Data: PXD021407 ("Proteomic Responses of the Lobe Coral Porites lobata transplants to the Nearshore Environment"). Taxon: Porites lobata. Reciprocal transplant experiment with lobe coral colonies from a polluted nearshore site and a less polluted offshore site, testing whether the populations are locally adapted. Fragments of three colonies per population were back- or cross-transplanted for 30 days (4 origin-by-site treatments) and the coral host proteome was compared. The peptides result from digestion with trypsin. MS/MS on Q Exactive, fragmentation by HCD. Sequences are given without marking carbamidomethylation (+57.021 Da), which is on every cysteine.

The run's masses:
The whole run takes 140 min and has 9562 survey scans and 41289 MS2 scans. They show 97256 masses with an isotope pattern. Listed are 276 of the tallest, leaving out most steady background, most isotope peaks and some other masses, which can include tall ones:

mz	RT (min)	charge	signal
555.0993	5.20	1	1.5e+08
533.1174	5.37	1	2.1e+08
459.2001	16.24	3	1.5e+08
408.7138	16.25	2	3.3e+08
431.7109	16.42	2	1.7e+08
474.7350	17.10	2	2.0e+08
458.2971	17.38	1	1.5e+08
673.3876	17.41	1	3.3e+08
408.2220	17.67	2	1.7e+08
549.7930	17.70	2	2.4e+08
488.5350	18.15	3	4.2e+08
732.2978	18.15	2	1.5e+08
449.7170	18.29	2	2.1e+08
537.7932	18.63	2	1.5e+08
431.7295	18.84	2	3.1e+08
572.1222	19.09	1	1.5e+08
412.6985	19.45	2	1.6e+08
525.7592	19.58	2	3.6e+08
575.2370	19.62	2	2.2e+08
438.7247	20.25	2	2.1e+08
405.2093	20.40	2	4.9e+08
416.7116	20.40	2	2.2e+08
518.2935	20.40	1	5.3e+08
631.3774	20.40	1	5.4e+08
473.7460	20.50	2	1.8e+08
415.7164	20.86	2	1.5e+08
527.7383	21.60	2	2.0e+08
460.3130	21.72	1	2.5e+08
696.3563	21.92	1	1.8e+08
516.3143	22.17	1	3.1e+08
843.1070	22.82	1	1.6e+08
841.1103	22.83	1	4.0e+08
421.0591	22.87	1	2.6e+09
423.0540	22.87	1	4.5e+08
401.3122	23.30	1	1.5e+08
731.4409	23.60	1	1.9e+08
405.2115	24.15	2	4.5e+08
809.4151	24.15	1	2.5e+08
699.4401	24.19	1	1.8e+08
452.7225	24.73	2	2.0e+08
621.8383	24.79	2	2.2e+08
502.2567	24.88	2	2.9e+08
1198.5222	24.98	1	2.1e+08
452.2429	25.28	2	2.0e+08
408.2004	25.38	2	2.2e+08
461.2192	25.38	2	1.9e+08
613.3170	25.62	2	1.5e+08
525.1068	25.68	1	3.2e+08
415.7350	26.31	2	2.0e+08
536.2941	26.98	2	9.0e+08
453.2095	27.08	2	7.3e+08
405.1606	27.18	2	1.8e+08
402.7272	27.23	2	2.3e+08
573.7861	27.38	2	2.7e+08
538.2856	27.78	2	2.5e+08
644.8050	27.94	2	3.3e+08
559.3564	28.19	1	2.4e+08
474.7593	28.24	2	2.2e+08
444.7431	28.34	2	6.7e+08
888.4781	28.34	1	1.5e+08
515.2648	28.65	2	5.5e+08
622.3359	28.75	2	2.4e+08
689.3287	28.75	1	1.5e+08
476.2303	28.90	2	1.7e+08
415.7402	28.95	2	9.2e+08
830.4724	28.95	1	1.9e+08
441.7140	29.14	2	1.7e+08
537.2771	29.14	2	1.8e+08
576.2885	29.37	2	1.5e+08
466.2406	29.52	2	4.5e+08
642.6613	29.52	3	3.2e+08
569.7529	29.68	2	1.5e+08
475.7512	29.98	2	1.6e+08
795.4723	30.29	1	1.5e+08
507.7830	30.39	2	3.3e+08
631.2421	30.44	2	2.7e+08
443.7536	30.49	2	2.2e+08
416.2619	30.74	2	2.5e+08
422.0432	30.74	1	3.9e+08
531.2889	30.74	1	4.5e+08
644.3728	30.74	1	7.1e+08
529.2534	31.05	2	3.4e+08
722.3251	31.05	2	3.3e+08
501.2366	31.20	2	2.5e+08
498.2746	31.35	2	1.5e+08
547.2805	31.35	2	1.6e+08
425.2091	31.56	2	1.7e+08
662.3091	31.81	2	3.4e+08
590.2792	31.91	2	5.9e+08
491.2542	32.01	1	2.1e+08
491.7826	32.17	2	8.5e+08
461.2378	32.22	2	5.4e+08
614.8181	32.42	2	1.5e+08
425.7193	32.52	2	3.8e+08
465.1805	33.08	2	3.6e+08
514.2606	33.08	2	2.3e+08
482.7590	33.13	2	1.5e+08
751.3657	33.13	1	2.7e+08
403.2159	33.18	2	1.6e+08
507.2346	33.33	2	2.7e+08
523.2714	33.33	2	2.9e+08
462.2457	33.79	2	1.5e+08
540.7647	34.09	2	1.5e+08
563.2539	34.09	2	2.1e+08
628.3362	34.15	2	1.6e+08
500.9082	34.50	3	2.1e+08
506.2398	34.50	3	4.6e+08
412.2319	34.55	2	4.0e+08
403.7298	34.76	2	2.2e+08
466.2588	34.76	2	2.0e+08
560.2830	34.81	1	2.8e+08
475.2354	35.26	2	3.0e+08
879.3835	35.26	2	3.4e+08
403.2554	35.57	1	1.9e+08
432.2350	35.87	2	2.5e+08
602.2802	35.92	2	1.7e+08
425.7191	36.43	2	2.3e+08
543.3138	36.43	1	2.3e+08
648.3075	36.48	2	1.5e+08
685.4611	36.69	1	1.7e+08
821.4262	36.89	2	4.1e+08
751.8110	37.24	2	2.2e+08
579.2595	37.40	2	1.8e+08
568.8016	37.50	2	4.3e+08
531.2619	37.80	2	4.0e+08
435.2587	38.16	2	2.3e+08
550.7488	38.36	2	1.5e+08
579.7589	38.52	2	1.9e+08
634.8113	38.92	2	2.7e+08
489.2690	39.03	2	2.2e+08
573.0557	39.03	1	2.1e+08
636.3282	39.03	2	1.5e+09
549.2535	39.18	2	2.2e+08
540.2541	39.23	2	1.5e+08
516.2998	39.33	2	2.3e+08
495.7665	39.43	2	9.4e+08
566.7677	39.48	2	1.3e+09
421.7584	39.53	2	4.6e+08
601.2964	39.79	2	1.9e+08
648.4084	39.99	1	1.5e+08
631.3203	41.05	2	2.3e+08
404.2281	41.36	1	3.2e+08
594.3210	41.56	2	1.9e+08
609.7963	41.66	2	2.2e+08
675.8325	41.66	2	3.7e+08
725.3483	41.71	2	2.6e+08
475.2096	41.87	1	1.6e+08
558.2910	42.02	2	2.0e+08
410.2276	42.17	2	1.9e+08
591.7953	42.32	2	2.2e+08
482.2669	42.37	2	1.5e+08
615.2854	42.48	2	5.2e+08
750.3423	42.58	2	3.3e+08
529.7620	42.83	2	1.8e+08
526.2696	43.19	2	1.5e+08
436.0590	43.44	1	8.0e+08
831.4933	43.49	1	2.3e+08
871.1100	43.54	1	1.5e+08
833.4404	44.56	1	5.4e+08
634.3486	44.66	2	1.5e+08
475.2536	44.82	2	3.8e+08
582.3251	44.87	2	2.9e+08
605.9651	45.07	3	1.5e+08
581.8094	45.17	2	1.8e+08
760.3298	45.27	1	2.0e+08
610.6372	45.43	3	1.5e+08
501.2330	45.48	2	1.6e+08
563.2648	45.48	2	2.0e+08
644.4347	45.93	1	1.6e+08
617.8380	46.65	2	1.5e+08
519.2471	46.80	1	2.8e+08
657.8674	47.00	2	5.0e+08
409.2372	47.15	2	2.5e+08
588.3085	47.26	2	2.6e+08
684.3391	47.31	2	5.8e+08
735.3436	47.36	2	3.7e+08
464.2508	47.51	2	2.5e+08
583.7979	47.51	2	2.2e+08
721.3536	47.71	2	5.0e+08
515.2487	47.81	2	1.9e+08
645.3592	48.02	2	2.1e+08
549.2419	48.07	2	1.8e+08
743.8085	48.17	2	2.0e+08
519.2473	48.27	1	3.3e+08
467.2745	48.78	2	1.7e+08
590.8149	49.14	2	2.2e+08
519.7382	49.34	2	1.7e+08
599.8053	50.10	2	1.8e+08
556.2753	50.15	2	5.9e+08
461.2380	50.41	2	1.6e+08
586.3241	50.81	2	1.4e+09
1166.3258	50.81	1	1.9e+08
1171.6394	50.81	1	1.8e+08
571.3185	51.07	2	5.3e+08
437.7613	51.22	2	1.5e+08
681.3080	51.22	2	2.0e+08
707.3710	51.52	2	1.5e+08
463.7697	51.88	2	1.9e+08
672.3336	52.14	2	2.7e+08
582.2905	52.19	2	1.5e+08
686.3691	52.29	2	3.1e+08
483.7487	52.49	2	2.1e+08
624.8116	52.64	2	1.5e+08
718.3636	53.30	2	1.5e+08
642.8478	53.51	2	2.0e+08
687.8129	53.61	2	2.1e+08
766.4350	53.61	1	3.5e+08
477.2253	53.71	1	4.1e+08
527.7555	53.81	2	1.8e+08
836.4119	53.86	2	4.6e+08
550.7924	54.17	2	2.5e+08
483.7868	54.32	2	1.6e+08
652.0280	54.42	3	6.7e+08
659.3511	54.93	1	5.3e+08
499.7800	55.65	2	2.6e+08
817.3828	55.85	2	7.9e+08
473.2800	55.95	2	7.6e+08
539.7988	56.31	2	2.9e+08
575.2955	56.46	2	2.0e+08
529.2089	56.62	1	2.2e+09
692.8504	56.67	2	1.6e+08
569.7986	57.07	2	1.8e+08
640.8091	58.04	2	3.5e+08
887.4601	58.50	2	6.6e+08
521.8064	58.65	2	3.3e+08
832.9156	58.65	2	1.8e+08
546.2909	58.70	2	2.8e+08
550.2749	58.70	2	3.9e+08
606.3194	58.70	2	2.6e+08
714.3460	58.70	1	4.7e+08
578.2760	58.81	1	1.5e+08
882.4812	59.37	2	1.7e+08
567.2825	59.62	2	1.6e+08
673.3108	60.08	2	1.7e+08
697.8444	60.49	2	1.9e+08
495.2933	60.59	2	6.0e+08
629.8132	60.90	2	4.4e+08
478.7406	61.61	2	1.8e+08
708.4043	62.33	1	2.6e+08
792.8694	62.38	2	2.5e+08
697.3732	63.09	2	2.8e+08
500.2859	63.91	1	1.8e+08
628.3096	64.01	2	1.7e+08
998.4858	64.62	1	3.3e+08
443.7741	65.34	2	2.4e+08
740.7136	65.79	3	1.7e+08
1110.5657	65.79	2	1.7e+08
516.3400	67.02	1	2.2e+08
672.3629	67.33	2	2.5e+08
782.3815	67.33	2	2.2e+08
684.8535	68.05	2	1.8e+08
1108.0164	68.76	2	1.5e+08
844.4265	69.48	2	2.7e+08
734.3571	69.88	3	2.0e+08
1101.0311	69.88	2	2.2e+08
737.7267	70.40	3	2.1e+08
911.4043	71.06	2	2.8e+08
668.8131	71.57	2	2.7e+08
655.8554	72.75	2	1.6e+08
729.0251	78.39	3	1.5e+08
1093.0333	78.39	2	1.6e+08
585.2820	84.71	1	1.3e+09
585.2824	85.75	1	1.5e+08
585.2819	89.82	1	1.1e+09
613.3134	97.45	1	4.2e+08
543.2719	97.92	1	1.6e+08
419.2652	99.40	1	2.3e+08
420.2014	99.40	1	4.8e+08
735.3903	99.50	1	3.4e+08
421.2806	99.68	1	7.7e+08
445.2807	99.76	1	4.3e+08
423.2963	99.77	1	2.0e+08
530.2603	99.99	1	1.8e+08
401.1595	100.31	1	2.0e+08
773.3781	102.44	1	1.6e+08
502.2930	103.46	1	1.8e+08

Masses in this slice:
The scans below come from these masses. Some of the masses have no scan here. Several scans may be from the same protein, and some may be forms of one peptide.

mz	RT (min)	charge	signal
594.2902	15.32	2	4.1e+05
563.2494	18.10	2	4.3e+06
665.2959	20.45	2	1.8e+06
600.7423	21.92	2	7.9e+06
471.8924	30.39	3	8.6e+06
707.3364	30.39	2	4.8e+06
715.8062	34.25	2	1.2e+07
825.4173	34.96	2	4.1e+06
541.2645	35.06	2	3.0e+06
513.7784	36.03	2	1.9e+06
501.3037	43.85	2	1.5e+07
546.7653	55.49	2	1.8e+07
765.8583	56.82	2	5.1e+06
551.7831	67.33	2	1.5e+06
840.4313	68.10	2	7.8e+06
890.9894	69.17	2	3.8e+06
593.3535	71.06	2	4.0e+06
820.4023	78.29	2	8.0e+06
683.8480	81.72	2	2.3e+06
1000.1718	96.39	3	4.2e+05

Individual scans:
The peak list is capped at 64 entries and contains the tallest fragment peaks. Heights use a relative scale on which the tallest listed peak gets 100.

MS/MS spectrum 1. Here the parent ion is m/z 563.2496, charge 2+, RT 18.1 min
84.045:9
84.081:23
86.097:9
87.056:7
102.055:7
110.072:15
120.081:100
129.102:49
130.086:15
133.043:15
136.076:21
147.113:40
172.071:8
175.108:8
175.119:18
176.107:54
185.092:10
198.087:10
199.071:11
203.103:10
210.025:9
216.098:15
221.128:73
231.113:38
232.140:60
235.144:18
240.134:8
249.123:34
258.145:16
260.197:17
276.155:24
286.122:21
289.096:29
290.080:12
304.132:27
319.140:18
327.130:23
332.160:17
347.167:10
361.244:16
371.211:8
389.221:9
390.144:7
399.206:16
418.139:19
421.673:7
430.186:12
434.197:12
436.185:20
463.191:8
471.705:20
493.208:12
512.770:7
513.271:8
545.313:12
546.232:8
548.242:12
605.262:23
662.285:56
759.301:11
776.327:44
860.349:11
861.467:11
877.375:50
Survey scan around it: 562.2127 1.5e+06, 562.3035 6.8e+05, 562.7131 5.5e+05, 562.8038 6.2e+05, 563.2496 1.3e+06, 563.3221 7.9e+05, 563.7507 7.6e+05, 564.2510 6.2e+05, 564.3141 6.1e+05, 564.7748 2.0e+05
Proposed peptides:
1. FTTNGGNSDGR	0.99
Protein: a variant or close relative of Sushi, von Willebrand factor type A, EGF and pentraxin domain-containing protein 1 (PLOB_00031177, A0ABN8MTQ9)
Peak identities:
Imm-N: 87.056
Imm-F: 120.081
internal NG: 172.071
internal TT-28: 175.108
y1: 175.119
internal TT-18: 185.092
internal TN-18: 198.087
internal TT: 203.103
internal TN: 216.098
a2: 221.128
b2-18: 231.113
y2: 232.140
b2: 249.123
b3-18: 332.160
y3: 347.167
y9-18^2: 430.186
y4: 434.197
y5: 548.242
y6: 605.262
y7: 662.285
y8-17: 759.301
y8: 776.327
y9-17: 860.349
y9: 877.375

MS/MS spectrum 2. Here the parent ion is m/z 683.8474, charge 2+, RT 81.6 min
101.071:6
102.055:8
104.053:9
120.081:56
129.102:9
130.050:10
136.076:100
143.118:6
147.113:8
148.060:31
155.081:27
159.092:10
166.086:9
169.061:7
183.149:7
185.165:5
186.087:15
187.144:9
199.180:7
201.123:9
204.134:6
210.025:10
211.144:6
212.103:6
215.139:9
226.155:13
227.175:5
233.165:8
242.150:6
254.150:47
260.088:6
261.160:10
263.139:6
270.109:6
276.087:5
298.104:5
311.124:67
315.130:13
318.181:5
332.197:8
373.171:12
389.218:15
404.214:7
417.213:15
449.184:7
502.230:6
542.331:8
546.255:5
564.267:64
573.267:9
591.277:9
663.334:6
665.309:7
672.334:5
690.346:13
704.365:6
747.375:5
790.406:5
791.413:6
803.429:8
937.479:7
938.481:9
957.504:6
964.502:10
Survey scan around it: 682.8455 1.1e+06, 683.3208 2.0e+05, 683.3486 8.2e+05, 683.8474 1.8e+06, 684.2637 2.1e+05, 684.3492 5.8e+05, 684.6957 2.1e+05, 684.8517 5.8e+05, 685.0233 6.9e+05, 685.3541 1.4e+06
Proposed peptides:
1. LSGDLFAVPGVYE	0.99
Protein: Sushi, von Willebrand factor type A, EGF and pentraxin domain-containing protein 1 (PLOB_00031177, A0ABN8MTQ9)
Peak identities:
Imm-E: 102.055
Imm-F: 120.081
y1-18: 130.050
Imm-Y: 136.076
y1: 148.060
internal PG: 155.081
b2: 201.123
internal LF-28: 233.165
internal VPG: 254.150
internal SGD: 260.088
internal LF: 261.160
internal VY: 263.139
y2: 311.124
internal FAV: 318.181
internal LFA: 332.197
b4: 373.171
internal PGVY: 417.213
y5-18: 546.255
y5: 564.267
y6: 663.334
b7: 704.365
b8: 803.429
b10: 957.504

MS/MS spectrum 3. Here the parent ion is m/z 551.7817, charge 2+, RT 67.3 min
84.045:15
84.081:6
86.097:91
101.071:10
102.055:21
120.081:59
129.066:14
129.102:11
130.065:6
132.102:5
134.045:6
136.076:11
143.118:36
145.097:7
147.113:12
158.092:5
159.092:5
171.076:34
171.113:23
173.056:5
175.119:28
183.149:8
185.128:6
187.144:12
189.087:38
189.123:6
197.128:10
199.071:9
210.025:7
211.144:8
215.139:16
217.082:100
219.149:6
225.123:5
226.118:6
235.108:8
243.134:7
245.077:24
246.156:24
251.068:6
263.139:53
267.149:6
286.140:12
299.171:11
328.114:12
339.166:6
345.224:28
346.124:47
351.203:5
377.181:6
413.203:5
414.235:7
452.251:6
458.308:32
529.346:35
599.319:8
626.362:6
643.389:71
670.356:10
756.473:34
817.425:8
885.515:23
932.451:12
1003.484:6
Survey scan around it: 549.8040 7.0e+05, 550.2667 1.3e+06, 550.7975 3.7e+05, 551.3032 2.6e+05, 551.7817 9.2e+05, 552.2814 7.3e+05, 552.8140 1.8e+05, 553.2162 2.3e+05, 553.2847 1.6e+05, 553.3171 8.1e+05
Proposed peptides:
1. VADFAFSFAK	0.99
Protein: Isocitrate dehydrogenase [NAD] subunit, mitochondrial (PLOB_00003843, A0ABN8Q9E7)
Peak identities:
Imm-K-17: 84.081
Imm-F: 120.081
y1-18: 129.102
a2: 143.118
y1: 147.113
b2: 171.113
b3: 286.140
y4: 452.251
y5: 599.319
y6: 670.356
y7: 817.425
y8: 932.451
y9: 1003.484

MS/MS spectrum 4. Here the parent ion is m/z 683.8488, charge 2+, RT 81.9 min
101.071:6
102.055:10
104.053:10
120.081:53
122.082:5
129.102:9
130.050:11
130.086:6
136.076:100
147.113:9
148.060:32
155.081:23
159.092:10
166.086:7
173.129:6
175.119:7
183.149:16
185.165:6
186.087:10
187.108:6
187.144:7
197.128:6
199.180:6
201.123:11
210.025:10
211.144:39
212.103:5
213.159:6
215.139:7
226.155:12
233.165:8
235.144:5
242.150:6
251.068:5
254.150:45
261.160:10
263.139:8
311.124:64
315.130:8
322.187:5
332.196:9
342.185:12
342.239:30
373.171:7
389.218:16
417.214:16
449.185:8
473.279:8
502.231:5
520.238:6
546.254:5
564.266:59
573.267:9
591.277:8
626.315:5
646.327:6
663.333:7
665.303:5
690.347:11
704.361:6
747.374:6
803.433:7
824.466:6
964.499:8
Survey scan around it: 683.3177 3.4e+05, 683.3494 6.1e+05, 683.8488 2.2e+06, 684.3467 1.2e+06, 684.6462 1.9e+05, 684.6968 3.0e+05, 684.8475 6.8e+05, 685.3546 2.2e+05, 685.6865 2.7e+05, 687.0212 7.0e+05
Same precursor as scan 2 and at about the same time. Shared peaks include scan 2's b2, b4, b7, b8, y1, y2, y5 and y6.
Proposed peptides:
1. LSGDLFAVPGVYE	0.98
Protein: Sushi, von Willebrand factor type A, EGF and pentraxin domain-containing protein 1 (PLOB_00031177, A0ABN8MTQ9)
Peak identities:
Imm-E: 102.055
Imm-F: 120.081
y1-18: 130.050
Imm-Y: 136.076
y1: 148.060
internal PG: 155.081
a2: 173.129
internal VP: 197.128
b2: 201.123
internal LF-28: 233.165
internal VY-28: 235.144
internal VPG: 254.150
internal LF: 261.160
internal VY: 263.139
y2: 311.124
internal LFA: 332.196
b4: 373.171
internal PGVY: 417.214
y5-18: 546.254
y5: 564.266
y6: 663.333
b7: 704.361
b8: 803.433

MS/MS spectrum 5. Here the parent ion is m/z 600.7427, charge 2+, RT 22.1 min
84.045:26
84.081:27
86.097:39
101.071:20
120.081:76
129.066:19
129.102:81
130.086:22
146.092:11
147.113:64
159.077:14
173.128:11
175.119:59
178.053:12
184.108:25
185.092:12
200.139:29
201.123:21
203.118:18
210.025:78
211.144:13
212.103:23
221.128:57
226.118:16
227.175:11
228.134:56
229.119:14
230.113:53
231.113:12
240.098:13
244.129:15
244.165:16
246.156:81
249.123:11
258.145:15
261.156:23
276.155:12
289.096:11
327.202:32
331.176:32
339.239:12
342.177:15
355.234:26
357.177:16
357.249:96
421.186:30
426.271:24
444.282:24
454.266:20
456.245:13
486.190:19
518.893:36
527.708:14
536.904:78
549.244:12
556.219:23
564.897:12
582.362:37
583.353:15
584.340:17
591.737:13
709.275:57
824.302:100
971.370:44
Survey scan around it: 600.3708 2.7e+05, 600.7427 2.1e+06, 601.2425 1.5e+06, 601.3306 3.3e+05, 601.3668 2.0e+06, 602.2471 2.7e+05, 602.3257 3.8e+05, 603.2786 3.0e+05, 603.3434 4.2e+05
Proposed peptides:
1. AGTFDCQCNK	0.99
Protein: Sushi, von Willebrand factor type A, EGF and pentraxin domain-containing protein 1 (PLOB_00031177, A0ABN8MTQ9)
Peak identities:
Imm-Q-17: 84.045
Imm-K-17: 84.081
a2: 101.071
Imm-F: 120.081
b2: 129.066
y1-18: 129.102
y1-17: 130.086
y1: 147.113
b3-18: 212.103
b3: 230.113
y2-17: 244.129
y2: 261.156
y3: 421.186
y7^2: 486.190
y8-18^2: 527.708
y4: 549.244
y9-18^2: 556.219
p-18^2: 591.737
y5: 709.275
y6: 824.302
y7: 971.370

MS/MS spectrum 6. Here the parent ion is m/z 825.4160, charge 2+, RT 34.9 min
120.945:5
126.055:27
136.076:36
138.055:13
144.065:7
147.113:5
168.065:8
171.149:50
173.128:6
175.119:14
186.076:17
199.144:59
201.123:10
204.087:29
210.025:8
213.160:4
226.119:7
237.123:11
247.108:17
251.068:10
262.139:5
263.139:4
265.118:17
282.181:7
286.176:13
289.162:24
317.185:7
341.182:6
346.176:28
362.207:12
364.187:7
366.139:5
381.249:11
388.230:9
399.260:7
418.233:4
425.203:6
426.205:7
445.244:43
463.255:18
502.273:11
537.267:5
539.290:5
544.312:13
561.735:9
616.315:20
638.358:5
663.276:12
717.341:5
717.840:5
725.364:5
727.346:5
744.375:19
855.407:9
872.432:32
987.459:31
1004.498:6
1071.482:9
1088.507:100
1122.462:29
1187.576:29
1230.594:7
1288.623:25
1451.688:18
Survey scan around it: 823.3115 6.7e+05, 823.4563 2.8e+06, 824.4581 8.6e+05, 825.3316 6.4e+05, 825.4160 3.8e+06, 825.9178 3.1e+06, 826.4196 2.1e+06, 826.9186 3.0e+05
Proposed peptides:
1. VVYTVTDQQNNVNR	0.99
Protein: Sushi, von Willebrand factor type A, EGF and pentraxin domain-containing protein 1 (PLOB_00031177, A0ABN8MTQ9)
Peak identities:
Imm-Y: 136.076
a2: 171.149
internal TV-28: 173.128
y1: 175.119
b2: 199.144
internal TV: 201.123
internal YT-28: 237.123
internal YT-18: 247.108
internal VY: 263.139
internal YT: 265.118
y2: 289.162
internal VYT-18: 346.176
b3: 362.207
internal VYT: 364.187
y3: 388.230
b4-18: 445.244
b4: 463.255
y4: 502.273
b5-18: 544.312
y5: 616.315
y12-18^2: 717.341
y12-17^2: 717.840
y6-17: 727.346
y6: 744.375
y7-17: 855.407
y7: 872.432
y8: 987.459
y9-17: 1071.482
y9: 1088.507
y10: 1187.576
y11: 1288.623
y12: 1451.688

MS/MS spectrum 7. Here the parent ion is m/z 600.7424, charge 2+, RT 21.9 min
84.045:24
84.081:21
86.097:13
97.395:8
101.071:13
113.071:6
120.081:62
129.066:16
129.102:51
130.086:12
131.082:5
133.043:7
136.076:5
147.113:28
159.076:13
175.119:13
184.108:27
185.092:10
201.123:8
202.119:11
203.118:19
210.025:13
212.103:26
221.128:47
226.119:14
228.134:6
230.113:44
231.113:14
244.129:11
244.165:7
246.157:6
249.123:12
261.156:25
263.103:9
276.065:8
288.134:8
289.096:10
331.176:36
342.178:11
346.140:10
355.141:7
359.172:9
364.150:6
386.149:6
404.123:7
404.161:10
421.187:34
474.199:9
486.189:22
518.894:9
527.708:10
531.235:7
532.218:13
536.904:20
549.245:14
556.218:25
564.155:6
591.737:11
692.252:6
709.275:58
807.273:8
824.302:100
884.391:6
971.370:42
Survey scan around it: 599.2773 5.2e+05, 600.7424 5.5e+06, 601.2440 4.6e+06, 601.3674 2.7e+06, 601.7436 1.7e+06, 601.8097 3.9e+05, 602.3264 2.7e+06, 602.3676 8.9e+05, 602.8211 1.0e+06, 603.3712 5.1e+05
Same precursor as scan 5 and at about the same time. The peaks in common include that scan's y1, y2, y3, y4, y5, y6, y7 and y7^2.
Proposed peptides:
1. AGTFDCQCNK	0.99
Protein: Sushi, von Willebrand factor type A, EGF and pentraxin domain-containing protein 1 (PLOB_00031177, A0ABN8MTQ9)
Peak identities:
Imm-Q-17: 84.045
Imm-K-17: 84.081
a2: 101.071
Imm-F: 120.081
b2: 129.066
y1-18: 129.102
y1-17: 130.086
internal GT-28: 131.082
Imm-C(cam): 133.043
y1: 147.113
internal GT: 159.076
a3: 202.119
b3-18: 212.103
internal TF-28: 221.128
b3: 230.113
internal TF-18: 231.113
y2-17: 244.129
internal TF: 249.123
y2: 261.156
internal FD: 263.103
internal DC: 276.065
internal CQ: 289.096
internal TFD-18: 346.140
y5^2: 355.141
b4-18: 359.172
internal TFD: 364.150
internal DCQ: 404.123
y3-17: 404.161
y3: 421.187
b5-18: 474.199
y7^2: 486.189
y8-18^2: 527.708
y4-18: 531.235
y4-17: 532.218
y4: 549.245
y9-18^2: 556.218
internal DCQC: 564.155
p-18^2: 591.737
y5-17: 692.252
y5: 709.275
y6-17: 807.273
y6: 824.302
y7: 971.370

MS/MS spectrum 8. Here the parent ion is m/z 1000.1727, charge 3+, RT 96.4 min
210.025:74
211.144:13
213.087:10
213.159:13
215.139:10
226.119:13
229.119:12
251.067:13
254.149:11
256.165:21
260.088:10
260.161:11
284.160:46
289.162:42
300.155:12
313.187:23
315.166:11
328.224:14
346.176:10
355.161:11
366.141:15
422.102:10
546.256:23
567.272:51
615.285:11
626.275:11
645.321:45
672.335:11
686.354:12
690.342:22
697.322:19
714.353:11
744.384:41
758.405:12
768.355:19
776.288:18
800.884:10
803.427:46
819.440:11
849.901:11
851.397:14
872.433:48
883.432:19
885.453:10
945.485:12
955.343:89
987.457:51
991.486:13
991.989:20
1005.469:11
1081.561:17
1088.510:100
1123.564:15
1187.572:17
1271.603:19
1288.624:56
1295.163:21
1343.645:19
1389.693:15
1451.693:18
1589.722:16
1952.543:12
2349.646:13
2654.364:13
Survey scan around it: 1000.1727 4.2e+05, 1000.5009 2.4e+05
Proposed peptides:
1. LSGDLFAVPGVYEVVYTVTDQQNNVNR via the M+1 peak	0.90
Protein: Sushi, von Willebrand factor type A, EGF and pentraxin domain-containing protein 1 (PLOB_00031177, A0ABN8MTQ9)
Peak identities:
internal VPG: 254.149
internal SGD: 260.088
y2: 289.162
b4-18: 355.161
internal PGVYE: 546.256
internal PGVYEV: 645.321
b7-18: 686.354
y6: 744.384
b8: 803.427
y7: 872.433
y8: 987.457
y9: 1088.510
y10: 1187.572
y11-17: 1271.603
y11: 1288.624
y12: 1451.693

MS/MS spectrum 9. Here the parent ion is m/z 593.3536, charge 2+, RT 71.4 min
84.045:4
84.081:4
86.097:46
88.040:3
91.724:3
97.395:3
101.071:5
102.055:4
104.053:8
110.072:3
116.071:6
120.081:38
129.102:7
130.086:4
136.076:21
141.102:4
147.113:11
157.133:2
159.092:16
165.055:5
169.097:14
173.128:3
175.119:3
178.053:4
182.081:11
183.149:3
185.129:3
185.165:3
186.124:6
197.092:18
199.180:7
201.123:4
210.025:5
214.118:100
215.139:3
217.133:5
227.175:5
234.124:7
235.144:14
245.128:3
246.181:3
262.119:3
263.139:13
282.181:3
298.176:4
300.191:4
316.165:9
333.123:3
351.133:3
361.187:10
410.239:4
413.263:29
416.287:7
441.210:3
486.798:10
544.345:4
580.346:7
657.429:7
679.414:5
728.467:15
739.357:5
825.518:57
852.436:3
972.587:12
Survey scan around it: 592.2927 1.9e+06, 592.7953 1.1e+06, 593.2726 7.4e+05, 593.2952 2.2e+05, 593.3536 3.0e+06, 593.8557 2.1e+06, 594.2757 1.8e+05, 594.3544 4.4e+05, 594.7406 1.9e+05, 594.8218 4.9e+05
Proposed peptides:
1. VNFPALQGLVK	0.99
Protein: Sushi, von Willebrand factor type A, EGF and pentraxin domain-containing protein 1 (PLOB_00031177, A0ABN8MTQ9)
Peak identities:
Imm-Q-17: 84.045
Imm-K-17: 84.081
Imm-L/I: 86.097
Imm-Q: 101.071
Imm-F: 120.081
y1-18: 129.102
y1-17: 130.086
internal PA-28: 141.102
y1: 147.113
internal AL-28: 157.133
internal PA: 169.097
internal AL: 185.129
a2: 186.124
b2-17: 197.092
b2: 214.118
internal FP-28: 217.133
internal NF-28: 234.124
internal FP: 245.128
y2: 246.181
internal NF: 262.119
internal PAL: 282.181
internal FPA: 316.165
b3: 361.187
internal PALQ: 410.239
y8^2: 413.263
y4: 416.287
b4-17: 441.210
y9^2: 486.798
y5: 544.345
internal PALQGL: 580.346
y6: 657.429
y7: 728.467
y8: 825.518
y9: 972.587

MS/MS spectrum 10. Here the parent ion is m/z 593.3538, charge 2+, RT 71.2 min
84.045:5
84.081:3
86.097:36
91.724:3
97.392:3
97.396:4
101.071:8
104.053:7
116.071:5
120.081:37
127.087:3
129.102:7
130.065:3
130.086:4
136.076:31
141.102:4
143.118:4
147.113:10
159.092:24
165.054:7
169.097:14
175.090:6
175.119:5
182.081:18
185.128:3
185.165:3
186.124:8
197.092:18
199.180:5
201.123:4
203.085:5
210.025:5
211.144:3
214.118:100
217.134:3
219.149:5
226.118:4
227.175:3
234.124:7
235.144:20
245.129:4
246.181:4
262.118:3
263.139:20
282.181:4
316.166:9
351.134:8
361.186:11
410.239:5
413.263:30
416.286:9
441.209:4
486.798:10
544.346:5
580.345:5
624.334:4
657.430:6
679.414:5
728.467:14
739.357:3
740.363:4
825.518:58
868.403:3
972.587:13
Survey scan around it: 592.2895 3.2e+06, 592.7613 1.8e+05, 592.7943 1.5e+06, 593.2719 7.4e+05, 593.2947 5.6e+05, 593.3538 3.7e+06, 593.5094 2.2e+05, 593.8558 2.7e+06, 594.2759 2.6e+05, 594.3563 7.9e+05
The same precursor as scan 9 and at about the same time. The peaks in common include that scan's y4, y5, y6, y7, y8, y8^2, y9 and y9^2.
Proposed peptides:
1. VNFPALQGLVK	0.99
Protein: Sushi, von Willebrand factor type A, EGF and pentraxin domain-containing protein 1 (PLOB_00031177, A0ABN8MTQ9)
Peak identities:
Imm-Q-17: 84.045
Imm-K-17: 84.081
Imm-L/I: 86.097
Imm-Q: 101.071
Imm-F: 120.081
y1-18: 129.102
y1-17: 130.086
internal PA-28: 141.102
y1: 147.113
internal PA: 169.097
internal AL: 185.128
a2: 186.124
b2-17: 197.092
b2: 214.118
internal FP-28: 217.134
internal NF-28: 234.124
internal FP: 245.129
y2: 246.181
internal NF: 262.118
internal PAL: 282.181
internal FPA: 316.166
b3: 361.186
internal PALQ: 410.239
y8^2: 413.263
y4: 416.286
b4-17: 441.209
y9^2: 486.798
y5: 544.346
internal PALQGL: 580.345
y6: 657.430
y7: 728.467
y8: 825.518
y9: 972.587

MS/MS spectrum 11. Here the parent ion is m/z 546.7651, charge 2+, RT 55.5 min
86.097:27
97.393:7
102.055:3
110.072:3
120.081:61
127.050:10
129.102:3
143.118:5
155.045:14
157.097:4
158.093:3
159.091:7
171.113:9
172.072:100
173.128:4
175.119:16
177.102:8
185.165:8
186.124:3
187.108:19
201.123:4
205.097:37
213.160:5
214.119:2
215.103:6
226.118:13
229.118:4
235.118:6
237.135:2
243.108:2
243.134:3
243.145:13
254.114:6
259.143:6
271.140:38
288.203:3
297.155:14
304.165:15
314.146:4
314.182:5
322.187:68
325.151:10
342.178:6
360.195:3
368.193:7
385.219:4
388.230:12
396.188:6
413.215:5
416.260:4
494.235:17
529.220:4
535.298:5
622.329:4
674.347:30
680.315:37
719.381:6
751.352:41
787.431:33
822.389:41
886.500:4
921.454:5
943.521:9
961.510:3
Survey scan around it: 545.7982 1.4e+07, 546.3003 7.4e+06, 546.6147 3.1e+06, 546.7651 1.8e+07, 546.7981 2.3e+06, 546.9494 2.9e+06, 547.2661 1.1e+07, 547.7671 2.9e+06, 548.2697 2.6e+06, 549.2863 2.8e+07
Proposed peptides:
1. GNVAAWGDFR	0.99
Protein: Sushi, von Willebrand factor type A, EGF and pentraxin domain-containing protein 1 (PLOB_00031177, A0ABN8MTQ9)
Peak identities:
Imm-F: 120.081
internal VA-28: 143.118
b2-17: 155.045
y1-17: 158.093
Imm-W: 159.091
internal VA: 171.113
b2: 172.072
y1: 175.119
internal NV-28: 186.124
internal NV: 214.119
a3: 243.145
b3-17: 254.114
b3: 271.140
a4: 314.182
y2: 322.187
b4-17: 325.151
b4: 342.178
a5: 385.219
b5-17: 396.188
b5: 413.215
y4: 494.235
y5: 680.315
y6: 751.352
y7: 822.389
y8: 921.454
Looks chimeric with: FGVLEEQLR/2 at m/z 545.80, with b2 205.097, y2 288.203, b3 304.165, y3 416.260, y5 674.347, y6 787.431, y7 886.500, y8 943.521

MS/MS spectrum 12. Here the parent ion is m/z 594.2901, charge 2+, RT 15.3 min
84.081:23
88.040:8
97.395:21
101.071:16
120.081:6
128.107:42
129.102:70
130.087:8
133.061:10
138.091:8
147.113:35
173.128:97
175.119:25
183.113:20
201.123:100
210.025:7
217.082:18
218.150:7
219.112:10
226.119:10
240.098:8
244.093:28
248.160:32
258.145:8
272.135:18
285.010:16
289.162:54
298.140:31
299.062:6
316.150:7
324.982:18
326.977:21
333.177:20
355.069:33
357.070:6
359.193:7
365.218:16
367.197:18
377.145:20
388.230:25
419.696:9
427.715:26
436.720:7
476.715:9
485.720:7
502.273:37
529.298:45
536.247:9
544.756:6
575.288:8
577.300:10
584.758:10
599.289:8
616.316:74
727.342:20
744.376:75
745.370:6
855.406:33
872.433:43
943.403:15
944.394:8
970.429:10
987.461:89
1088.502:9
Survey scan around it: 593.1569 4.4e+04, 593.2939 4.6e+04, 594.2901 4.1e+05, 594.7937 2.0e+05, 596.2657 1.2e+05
Against scan 6, this peptide measures about 462.25 Da lighter. Recurring here: that scan's y2, y3, y4, y5, y6, y7, y8 and y9.
Proposed peptides:
1. VTDQQNNVNR	0.99
Protein: Sushi, von Willebrand factor type A, EGF and pentraxin domain-containing protein 1 (PLOB_00031177, A0ABN8MTQ9)
Peak identities:
Imm-D: 88.040
Imm-Q: 101.071
a2: 173.128
y1: 175.119
b2-18: 183.113
b2: 201.123
internal TD: 217.082
internal DQ: 244.093
y2-17: 272.135
y2: 289.162
b3-18: 298.140
b3: 316.150
y3: 388.230
y7^2: 436.720
y8-17^2: 485.720
y4: 502.273
y9-17^2: 536.247
y9^2: 544.756
y5-17: 599.289
y5: 616.316
y6-17: 727.342
y6: 744.376
y7-17: 855.406
y7: 872.433
y8-17: 970.429
y8: 987.461
y9: 1088.502

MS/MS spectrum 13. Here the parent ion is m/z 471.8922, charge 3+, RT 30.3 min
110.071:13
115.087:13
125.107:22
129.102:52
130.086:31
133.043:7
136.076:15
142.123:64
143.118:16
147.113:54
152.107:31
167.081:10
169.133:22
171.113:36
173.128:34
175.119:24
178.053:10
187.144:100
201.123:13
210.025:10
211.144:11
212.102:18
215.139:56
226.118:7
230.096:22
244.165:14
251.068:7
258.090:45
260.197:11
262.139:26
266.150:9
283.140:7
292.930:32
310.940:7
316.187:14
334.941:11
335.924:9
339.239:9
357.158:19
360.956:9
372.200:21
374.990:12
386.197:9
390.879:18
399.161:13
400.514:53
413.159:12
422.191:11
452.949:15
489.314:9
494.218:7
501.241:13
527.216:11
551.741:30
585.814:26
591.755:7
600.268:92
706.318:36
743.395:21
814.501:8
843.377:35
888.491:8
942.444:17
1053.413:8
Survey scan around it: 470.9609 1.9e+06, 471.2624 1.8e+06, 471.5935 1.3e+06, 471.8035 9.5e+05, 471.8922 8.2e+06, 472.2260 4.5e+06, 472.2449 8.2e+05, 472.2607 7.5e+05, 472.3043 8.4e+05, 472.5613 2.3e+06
Proposed peptides:
1. LTPCVHGNCIDK	0.99
Protein: Sushi, von Willebrand factor type A, EGF and pentraxin domain-containing protein 1 (PLOB_00031177, A0ABN8MTQ9)
Peak identities:
Imm-H: 110.071
y1-18: 129.102
y1-17: 130.086
Imm-C(cam): 133.043
y1: 147.113
a2: 187.144
b2: 215.139
y2: 262.139
internal PCV: 357.158
y10^3: 400.514
y7^2: 422.191
internal PCVH: 494.218
y9^2: 551.741
y10-17^2: 591.755
y10^2: 600.268
y6: 706.318
y7: 843.377
y8: 942.444

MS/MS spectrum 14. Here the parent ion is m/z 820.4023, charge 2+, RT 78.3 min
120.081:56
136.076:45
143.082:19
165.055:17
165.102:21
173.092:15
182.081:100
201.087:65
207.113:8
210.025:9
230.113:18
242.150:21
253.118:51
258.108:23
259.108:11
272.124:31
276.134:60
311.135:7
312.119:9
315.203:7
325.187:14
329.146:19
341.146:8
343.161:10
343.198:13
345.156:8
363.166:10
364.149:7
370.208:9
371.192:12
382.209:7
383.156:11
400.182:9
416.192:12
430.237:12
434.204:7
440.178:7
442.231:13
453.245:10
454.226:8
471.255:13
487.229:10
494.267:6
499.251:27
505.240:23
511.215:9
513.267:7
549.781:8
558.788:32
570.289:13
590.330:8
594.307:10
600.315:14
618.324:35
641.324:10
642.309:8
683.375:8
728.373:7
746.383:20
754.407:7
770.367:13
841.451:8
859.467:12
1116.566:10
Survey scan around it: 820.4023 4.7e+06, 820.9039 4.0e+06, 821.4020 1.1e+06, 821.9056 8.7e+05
Proposed peptides:
1. FQSAAIGALQEAAEAY	0.99
Protein: Isocitrate dehydrogenase [NAD] subunit, mitochondrial (PLOB_00003843, A0ABN8Q9E7)
Peak identities:
Imm-F: 120.081
Imm-Y: 136.076
internal AA: 143.082
internal EA-28: 173.092
y1: 182.081
internal EA: 201.087
internal SAA: 230.113
internal LQ: 242.150
y2: 253.118
internal QE: 258.108
b2-17: 259.108
internal EAA: 272.124
b2: 276.134
internal QEA-18: 311.135
internal QEA: 329.146
internal AAEA: 343.161
internal SAAI: 343.198
b3-18: 345.156
b3: 363.166
y3-18: 364.149
internal GALQ: 370.208
internal LQE: 371.192
internal QEAA: 400.182
b4-18: 416.192
b4: 434.204
internal ALQE: 442.231
b5-18: 487.229
b5: 505.240
a6: 590.330
b6-18: 600.315
b6: 618.324
b8-18: 728.373
b8: 746.383
b9-18: 841.451
b9: 859.467
b11: 1116.566

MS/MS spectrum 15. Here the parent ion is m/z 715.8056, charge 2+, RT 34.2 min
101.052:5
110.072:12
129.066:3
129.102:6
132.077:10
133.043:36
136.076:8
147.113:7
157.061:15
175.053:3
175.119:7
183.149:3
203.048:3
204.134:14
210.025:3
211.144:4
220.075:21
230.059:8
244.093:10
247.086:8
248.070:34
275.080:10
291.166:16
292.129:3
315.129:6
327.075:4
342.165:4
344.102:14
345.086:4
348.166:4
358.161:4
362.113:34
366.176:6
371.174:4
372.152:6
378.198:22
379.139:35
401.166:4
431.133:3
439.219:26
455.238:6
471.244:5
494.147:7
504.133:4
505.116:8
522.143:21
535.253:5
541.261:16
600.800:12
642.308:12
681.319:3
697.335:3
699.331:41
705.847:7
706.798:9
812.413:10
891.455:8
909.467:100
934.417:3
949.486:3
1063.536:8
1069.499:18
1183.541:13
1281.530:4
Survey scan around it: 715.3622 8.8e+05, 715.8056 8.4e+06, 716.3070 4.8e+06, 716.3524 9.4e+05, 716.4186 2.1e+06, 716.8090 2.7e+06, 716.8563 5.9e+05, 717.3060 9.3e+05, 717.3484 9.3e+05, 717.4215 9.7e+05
Proposed peptides:
1. CSNCPLGTYSSGK	0.99
Protein: Sushi, von Willebrand factor type A, EGF and pentraxin domain-containing protein 1 (PLOB_00031177, A0ABN8MTQ9)
Peak identities:
y1-18: 129.102
a1: 133.043
Imm-Y: 136.076
y1: 147.113
internal PL-28: 183.149
y2: 204.134
internal PL: 211.144
a2: 220.075
b2-18: 230.059
internal NC-28: 247.086
b2: 248.070
internal NC: 275.080
y3: 291.166
b3-18: 344.102
b3-17: 345.086
b3: 362.113
internal CPL: 371.174
y4: 378.198
y9^2: 455.238
a4: 494.147
b4-18: 504.133
b4-17: 505.116
b4: 522.143
y10^2: 535.253
y5: 541.261
y6: 642.308
y7-18: 681.319
y7: 699.331
p-18^2: 706.798
y8: 812.413
y9-18: 891.455
y9: 909.467
y10: 1069.499
y11: 1183.541

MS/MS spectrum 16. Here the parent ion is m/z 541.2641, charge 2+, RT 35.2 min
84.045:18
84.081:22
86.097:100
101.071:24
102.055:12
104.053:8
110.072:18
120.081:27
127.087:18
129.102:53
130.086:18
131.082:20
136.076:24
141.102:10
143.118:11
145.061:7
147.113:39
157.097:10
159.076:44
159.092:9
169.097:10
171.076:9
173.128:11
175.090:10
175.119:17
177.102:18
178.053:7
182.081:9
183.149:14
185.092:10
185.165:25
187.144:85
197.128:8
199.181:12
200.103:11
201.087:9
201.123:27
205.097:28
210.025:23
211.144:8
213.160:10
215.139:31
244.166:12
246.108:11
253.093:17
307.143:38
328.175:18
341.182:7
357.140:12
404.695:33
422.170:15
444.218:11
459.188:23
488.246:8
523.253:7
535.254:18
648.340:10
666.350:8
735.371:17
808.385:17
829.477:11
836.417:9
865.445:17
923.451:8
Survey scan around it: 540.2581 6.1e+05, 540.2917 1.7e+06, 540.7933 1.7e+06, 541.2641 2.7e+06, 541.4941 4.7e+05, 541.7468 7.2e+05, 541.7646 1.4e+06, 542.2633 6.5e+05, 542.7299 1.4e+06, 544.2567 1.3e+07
Proposed peptides:
1. TGSTSILDCK	0.99
Protein: Sushi, von Willebrand factor type A, EGF and pentraxin domain-containing protein 1 (PLOB_00031177, A0ABN8MTQ9)
Peak identities:
Imm-K-17: 84.081
Imm-L/I: 86.097
y1-18: 129.102
y1-17: 130.086
a2: 131.082
y1: 147.113
b2: 159.076
b3: 246.108
y2: 307.143
y3: 422.170
y4: 535.254
y5: 648.340
y6: 735.371
y7: 836.417
y8: 923.451

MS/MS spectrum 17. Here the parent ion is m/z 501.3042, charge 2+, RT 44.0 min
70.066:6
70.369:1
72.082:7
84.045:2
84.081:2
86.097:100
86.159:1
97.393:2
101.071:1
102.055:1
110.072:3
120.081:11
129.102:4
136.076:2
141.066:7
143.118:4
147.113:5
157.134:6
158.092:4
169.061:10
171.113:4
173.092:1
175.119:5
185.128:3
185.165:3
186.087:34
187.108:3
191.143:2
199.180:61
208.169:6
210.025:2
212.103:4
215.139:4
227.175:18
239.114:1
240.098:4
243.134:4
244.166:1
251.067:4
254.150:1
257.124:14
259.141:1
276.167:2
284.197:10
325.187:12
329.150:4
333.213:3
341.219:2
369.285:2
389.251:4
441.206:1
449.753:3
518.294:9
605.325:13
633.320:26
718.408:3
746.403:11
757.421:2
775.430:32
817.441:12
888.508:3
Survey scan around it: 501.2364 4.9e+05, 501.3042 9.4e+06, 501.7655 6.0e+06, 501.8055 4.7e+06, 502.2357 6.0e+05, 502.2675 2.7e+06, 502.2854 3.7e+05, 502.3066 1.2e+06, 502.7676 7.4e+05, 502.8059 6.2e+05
Proposed peptides:
1. LIGIGTNSVK	0.99
Protein: Sushi, von Willebrand factor type A, EGF and pentraxin domain-containing protein 1 (PLOB_00031177, A0ABN8MTQ9)
Peak identities:
Imm-V: 72.082
Imm-K-17: 84.081
Imm-L/I: 86.097
y1-18: 129.102
internal IG-28: 143.118
y1: 147.113
internal IG: 171.113
internal SV: 187.108
a2: 199.180
b2: 227.175
b3: 284.197
y3: 333.213
internal IGIG: 341.219
y6: 605.325
y7: 718.408
y8-18: 757.421
y8: 775.430
y9: 888.508

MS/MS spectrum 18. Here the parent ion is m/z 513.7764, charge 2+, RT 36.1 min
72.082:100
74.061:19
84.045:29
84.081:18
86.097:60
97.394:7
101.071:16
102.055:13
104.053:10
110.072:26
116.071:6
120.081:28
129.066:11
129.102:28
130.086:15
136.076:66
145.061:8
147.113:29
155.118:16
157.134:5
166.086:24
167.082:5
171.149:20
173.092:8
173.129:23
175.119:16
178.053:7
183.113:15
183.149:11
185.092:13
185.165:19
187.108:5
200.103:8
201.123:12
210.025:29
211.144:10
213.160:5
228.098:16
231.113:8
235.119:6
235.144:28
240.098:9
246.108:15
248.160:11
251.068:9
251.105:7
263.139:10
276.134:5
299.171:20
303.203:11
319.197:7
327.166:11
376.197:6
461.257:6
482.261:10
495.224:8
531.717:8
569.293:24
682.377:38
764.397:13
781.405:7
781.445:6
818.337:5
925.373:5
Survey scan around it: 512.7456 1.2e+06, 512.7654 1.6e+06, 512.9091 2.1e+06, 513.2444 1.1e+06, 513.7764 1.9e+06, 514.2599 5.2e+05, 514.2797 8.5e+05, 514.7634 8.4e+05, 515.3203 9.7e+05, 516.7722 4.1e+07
Proposed peptides:
1. SGTVISYATK	0.99
Protein: a variant or close relative of Sushi, von Willebrand factor type A, EGF and pentraxin domain-containing protein 1 (PLOB_00031177, A0ABN8MTQ9)
Peak identities:
Imm-V: 72.082
Imm-T: 74.061
Imm-K-17: 84.081
Imm-L/I: 86.097
y1-18: 129.102
y1-17: 130.086
Imm-Y: 136.076
b2: 145.061
y1: 147.113
internal AT: 173.092
internal TV-28: 173.129
internal TV-18: 183.113
internal VI-28: 185.165
internal TV: 201.123
internal VI: 213.160
b3-18: 228.098
b3: 246.108
y2: 248.160
internal SY: 251.105
y3: 319.197
b4-18: 327.166
y9-18^2: 461.257
y4: 482.261
y5: 569.293
y6: 682.377
y7: 781.445

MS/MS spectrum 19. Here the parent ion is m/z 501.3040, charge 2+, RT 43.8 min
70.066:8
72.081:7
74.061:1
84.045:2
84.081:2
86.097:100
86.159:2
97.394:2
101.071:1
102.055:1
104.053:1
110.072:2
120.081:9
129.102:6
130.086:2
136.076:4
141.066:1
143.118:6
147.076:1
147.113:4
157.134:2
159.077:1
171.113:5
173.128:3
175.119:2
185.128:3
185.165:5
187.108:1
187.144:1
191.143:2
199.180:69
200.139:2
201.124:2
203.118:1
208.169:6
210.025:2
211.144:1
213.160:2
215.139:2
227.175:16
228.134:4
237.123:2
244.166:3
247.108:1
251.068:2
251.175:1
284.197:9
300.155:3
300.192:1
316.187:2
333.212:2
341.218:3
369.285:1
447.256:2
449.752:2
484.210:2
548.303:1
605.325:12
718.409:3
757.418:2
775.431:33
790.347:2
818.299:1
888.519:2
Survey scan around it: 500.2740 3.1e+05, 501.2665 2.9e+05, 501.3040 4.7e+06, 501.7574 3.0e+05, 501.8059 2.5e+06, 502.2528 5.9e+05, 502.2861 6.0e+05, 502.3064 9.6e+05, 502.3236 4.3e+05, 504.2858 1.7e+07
Same precursor as scan 17 and at about the same time. Recurring here: scan 17's b2, b3, y1, y3, y6, y7, y8 and y9.
Proposed peptides:
1. LIGIGTNSVK	0.99
Protein: Sushi, von Willebrand factor type A, EGF and pentraxin domain-containing protein 1 (PLOB_00031177, A0ABN8MTQ9)
Peak identities:
Imm-V: 72.081
Imm-T: 74.061
Imm-K-17: 84.081
Imm-L/I: 86.097
y1-18: 129.102
y1-17: 130.086
internal GT-18: 141.066
internal IG-28: 143.118
y1: 147.113
internal GT: 159.077
internal IG: 171.113
internal SV: 187.108
a2: 199.180
b2: 227.175
internal GIG: 228.134
b3: 284.197
y3-17: 316.187
y3: 333.212
internal IGIG: 341.218
y4: 447.256
y5: 548.303
y6: 605.325
y7: 718.409
y8-18: 757.418
y8: 775.431
y9: 888.519

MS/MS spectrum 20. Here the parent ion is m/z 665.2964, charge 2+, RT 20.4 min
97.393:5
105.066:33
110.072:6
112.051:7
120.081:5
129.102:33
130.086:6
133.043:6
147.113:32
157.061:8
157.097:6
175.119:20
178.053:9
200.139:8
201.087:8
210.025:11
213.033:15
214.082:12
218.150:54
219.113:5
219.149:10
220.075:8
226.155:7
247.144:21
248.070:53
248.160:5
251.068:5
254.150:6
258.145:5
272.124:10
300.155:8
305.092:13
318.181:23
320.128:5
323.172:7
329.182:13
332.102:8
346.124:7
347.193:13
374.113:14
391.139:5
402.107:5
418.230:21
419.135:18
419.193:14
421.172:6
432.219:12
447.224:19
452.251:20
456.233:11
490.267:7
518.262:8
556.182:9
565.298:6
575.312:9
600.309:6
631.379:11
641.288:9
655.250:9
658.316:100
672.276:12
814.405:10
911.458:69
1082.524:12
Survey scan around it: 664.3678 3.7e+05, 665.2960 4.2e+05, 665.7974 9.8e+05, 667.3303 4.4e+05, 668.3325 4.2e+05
Proposed peptides:
1. SCGNPGVPENGNK	0.99
Protein: a variant or close relative of Sushi, von Willebrand factor type A, EGF and pentraxin domain-containing protein 1 (PLOB_00031177, A0ABN8MTQ9)
Peak identities:
y1-18: 129.102
y1-17: 130.086
Imm-C(cam): 133.043
y1: 147.113
internal GV: 157.097
a2: 220.075
b2: 248.070
internal PGV: 254.150
b3: 305.092
y3: 318.181
internal CGN: 332.102
a4: 391.139
b4-17: 402.107
b4: 419.135
y4: 432.219
y9-18^2: 447.224
y9^2: 456.233
b6-17: 556.182
y6-17: 641.288
b7-17: 655.250
y6: 658.316
b7: 672.276
y8: 814.405
y9: 911.458
y11: 1082.524

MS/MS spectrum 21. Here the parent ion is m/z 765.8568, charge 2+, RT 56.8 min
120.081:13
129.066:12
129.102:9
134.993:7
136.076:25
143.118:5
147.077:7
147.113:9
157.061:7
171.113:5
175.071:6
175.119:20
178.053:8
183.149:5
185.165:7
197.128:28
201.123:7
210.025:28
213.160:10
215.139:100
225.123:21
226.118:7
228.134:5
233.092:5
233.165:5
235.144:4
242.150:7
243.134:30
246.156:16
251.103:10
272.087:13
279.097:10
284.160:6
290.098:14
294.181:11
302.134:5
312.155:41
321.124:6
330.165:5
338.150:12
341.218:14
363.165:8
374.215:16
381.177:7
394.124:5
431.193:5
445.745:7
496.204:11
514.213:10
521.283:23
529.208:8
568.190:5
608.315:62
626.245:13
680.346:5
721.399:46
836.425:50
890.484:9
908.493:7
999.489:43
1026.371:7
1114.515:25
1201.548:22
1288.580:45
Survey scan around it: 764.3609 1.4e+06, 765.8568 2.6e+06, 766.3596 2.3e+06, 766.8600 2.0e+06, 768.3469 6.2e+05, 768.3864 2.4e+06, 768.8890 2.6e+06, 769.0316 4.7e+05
Proposed peptides:
1. ELSSDYDLSFQAR	0.99
Protein: Sushi, von Willebrand factor type A, EGF and pentraxin domain-containing protein 1 (PLOB_00031177, A0ABN8MTQ9)
Peak identities:
Imm-F: 120.081
Imm-Y: 136.076
internal SS-28: 147.077
internal SS-18: 157.061
internal SS: 175.071
y1: 175.119
internal LS: 201.123
a2: 215.139
b2-18: 225.123
b2: 243.134
y2: 246.156
internal DY-28: 251.103
internal SSD-18: 272.087
internal DY: 279.097
internal SSD: 290.098
b3-18: 312.155
b3: 330.165
internal SFQ: 363.165
y3: 374.215
internal DYD: 394.124
b5-18: 514.213
y4: 521.283
y5: 608.315
y6: 721.399
y7: 836.425
y8: 999.489
y9: 1114.515
y10: 1201.548
y11: 1288.580

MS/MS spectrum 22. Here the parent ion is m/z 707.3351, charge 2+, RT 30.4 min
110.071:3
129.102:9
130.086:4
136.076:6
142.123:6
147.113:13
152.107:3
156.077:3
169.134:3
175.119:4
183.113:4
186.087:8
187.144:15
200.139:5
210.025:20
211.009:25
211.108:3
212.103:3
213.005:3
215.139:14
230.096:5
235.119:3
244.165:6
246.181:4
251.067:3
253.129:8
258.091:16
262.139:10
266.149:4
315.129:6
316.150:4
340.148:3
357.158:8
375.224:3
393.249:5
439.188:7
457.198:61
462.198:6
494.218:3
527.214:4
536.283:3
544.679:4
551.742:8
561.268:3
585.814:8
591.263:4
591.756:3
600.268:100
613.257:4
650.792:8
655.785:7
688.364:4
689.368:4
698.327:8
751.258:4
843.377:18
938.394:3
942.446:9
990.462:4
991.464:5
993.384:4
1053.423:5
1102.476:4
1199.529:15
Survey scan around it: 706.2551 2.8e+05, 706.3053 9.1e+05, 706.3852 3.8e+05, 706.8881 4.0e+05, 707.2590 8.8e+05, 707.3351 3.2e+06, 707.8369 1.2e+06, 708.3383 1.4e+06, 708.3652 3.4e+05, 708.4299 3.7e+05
The same neutral mass as scan 13, at another charge and at about the same time. The peaks in common include scan 13's b2, y1, y2, y7, y8, y9^2 and y10^2.
Proposed peptides:
1. LTPCVHGNCIDK	0.99
Protein: Sushi, von Willebrand factor type A, EGF and pentraxin domain-containing protein 1 (PLOB_00031177, A0ABN8MTQ9)
Peak identities:
Imm-H: 110.071
y1-18: 129.102
y1-17: 130.086
y1: 147.113
a2: 187.144
b2: 215.139
internal PC-28: 230.096
internal PC: 258.091
y2: 262.139
internal PCV: 357.158
y3: 375.224
internal PCVH: 494.218
y9^2: 551.742
y10-18^2: 591.263
y10-17^2: 591.756
y10^2: 600.268
y11^2: 650.792
p-18^2: 698.327
y7: 843.377
y8: 942.446
y9: 1102.476
y10: 1199.529

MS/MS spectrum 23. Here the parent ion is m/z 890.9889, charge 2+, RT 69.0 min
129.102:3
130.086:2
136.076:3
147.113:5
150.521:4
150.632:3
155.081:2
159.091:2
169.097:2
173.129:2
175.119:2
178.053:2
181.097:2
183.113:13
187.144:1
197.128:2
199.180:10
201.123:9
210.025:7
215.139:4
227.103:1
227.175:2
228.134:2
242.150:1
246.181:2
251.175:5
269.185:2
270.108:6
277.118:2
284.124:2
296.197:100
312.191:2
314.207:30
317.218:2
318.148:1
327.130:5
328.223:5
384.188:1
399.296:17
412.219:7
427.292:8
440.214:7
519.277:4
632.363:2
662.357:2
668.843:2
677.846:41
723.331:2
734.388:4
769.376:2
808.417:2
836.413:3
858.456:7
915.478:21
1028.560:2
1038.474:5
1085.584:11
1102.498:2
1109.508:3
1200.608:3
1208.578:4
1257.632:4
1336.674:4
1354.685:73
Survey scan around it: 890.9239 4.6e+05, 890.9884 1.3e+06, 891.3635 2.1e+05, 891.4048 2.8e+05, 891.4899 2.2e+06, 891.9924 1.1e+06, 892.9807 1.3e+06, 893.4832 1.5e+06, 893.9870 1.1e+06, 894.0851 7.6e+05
Proposed peptides:
1. VTLIPGDGIGPEISDAVK	0.99
Protein: Isocitrate dehydrogenase [NAD] subunit, mitochondrial (PLOB_00003843, A0ABN8Q9E7)
Peak identities:
y1-18: 129.102
y1-17: 130.086
y1: 147.113
internal PG: 155.081
a2: 173.129
b2-18: 183.113
internal TL-28: 187.144
internal TL-18: 197.128
internal LI-28: 199.180
b2: 201.123
internal TL: 215.139
internal PE: 227.103
internal LI: 227.175
internal GIG: 228.134
y2: 246.181
internal PGD: 270.108
internal GPE: 284.124
b3-18: 296.197
b3: 314.207
y3: 317.218
internal PGDG: 327.130
internal TLI: 328.223
a4: 399.296
b4: 427.292
internal PGDGI: 440.214
y5: 519.277
y6: 632.363
y14-18^2: 668.843
y14^2: 677.846
y15^2: 734.388
y8: 858.456
y9: 915.478
y10: 1028.560
y11: 1085.584
y12: 1200.608
y13: 1257.632
y14-18: 1336.674
y14: 1354.685

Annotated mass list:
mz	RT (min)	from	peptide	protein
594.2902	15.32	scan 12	VTDQQNNVNR	Sushi, von Willebrand factor type A, EGF and pentraxin domain-containing protein 1 (A0ABN8MTQ9)
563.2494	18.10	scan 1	FTTNGGNSDGR	a variant or close relative of Sushi, von Willebrand factor type A, EGF and pentraxin domain-containing protein 1 (A0ABN8MTQ9)
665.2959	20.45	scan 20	SCGNPGVPENGNK	a variant or close relative of Sushi, von Willebrand factor type A, EGF and pentraxin domain-containing protein 1 (A0ABN8MTQ9)
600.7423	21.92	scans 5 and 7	AGTFDCQCNK	Sushi, von Willebrand factor type A, EGF and pentraxin domain-containing protein 1 (A0ABN8MTQ9)
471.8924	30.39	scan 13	LTPCVHGNCIDK	Sushi, von Willebrand factor type A, EGF and pentraxin domain-containing protein 1 (A0ABN8MTQ9)
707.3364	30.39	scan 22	LTPCVHGNCIDK	Sushi, von Willebrand factor type A, EGF and pentraxin domain-containing protein 1 (A0ABN8MTQ9)
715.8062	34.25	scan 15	CSNCPLGTYSSGK	Sushi, von Willebrand factor type A, EGF and pentraxin domain-containing protein 1 (A0ABN8MTQ9)
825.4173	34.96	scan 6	VVYTVTDQQNNVNR	Sushi, von Willebrand factor type A, EGF and pentraxin domain-containing protein 1 (A0ABN8MTQ9)
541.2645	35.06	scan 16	TGSTSILDCK	Sushi, von Willebrand factor type A, EGF and pentraxin domain-containing protein 1 (A0ABN8MTQ9)
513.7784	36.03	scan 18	SGTVISYATK	a variant or close relative of Sushi, von Willebrand factor type A, EGF and pentraxin domain-containing protein 1 (A0ABN8MTQ9)
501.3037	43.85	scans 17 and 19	LIGIGTNSVK	Sushi, von Willebrand factor type A, EGF and pentraxin domain-containing protein 1 (A0ABN8MTQ9)
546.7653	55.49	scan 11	GNVAAWGDFR	Sushi, von Willebrand factor type A, EGF and pentraxin domain-containing protein 1 (A0ABN8MTQ9)
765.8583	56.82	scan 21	ELSSDYDLSFQAR	Sushi, von Willebrand factor type A, EGF and pentraxin domain-containing protein 1 (A0ABN8MTQ9)
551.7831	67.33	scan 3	VADFAFSFAK	Isocitrate dehydrogenase [NAD] subunit, mitochondrial (A0ABN8Q9E7)
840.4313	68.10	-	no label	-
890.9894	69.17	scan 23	VTLIPGDGIGPEISDAVK	Isocitrate dehydrogenase [NAD] subunit, mitochondrial (A0ABN8Q9E7)
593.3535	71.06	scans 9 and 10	VNFPALQGLVK	Sushi, von Willebrand factor type A, EGF and pentraxin domain-containing protein 1 (A0ABN8MTQ9)
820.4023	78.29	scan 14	FQSAAIGALQEAAEAY	Isocitrate dehydrogenase [NAD] subunit, mitochondrial (A0ABN8Q9E7)
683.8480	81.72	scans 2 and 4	LSGDLFAVPGVYE	Sushi, von Willebrand factor type A, EGF and pentraxin domain-containing protein 1 (A0ABN8MTQ9)
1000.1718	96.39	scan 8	LSGDLFAVPGVYEVVYTVTDQQNNVNR via the M+1 peak	Sushi, von Willebrand factor type A, EGF and pentraxin domain-containing protein 1 (A0ABN8MTQ9)

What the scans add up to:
- Scans 1, 2, 4, 5, 6, 7, 8, 9, 10, 11, 12, 13, 15, 16, 17, 18, 19, 20, 21 and 22: 15 peptides of Sushi, von Willebrand factor type A, EGF and pentraxin domain-containing protein 1 (PLOB_00031177, A0ABN8MTQ9) or of its close relatives.
- Scans 3, 14 and 23: 3 peptides of Isocitrate dehydrogenase [NAD] subunit, mitochondrial (PLOB_00003843, A0ABN8Q9E7). These scans cover residues 85-100, 171-188 and 315-324 of its 499 residues.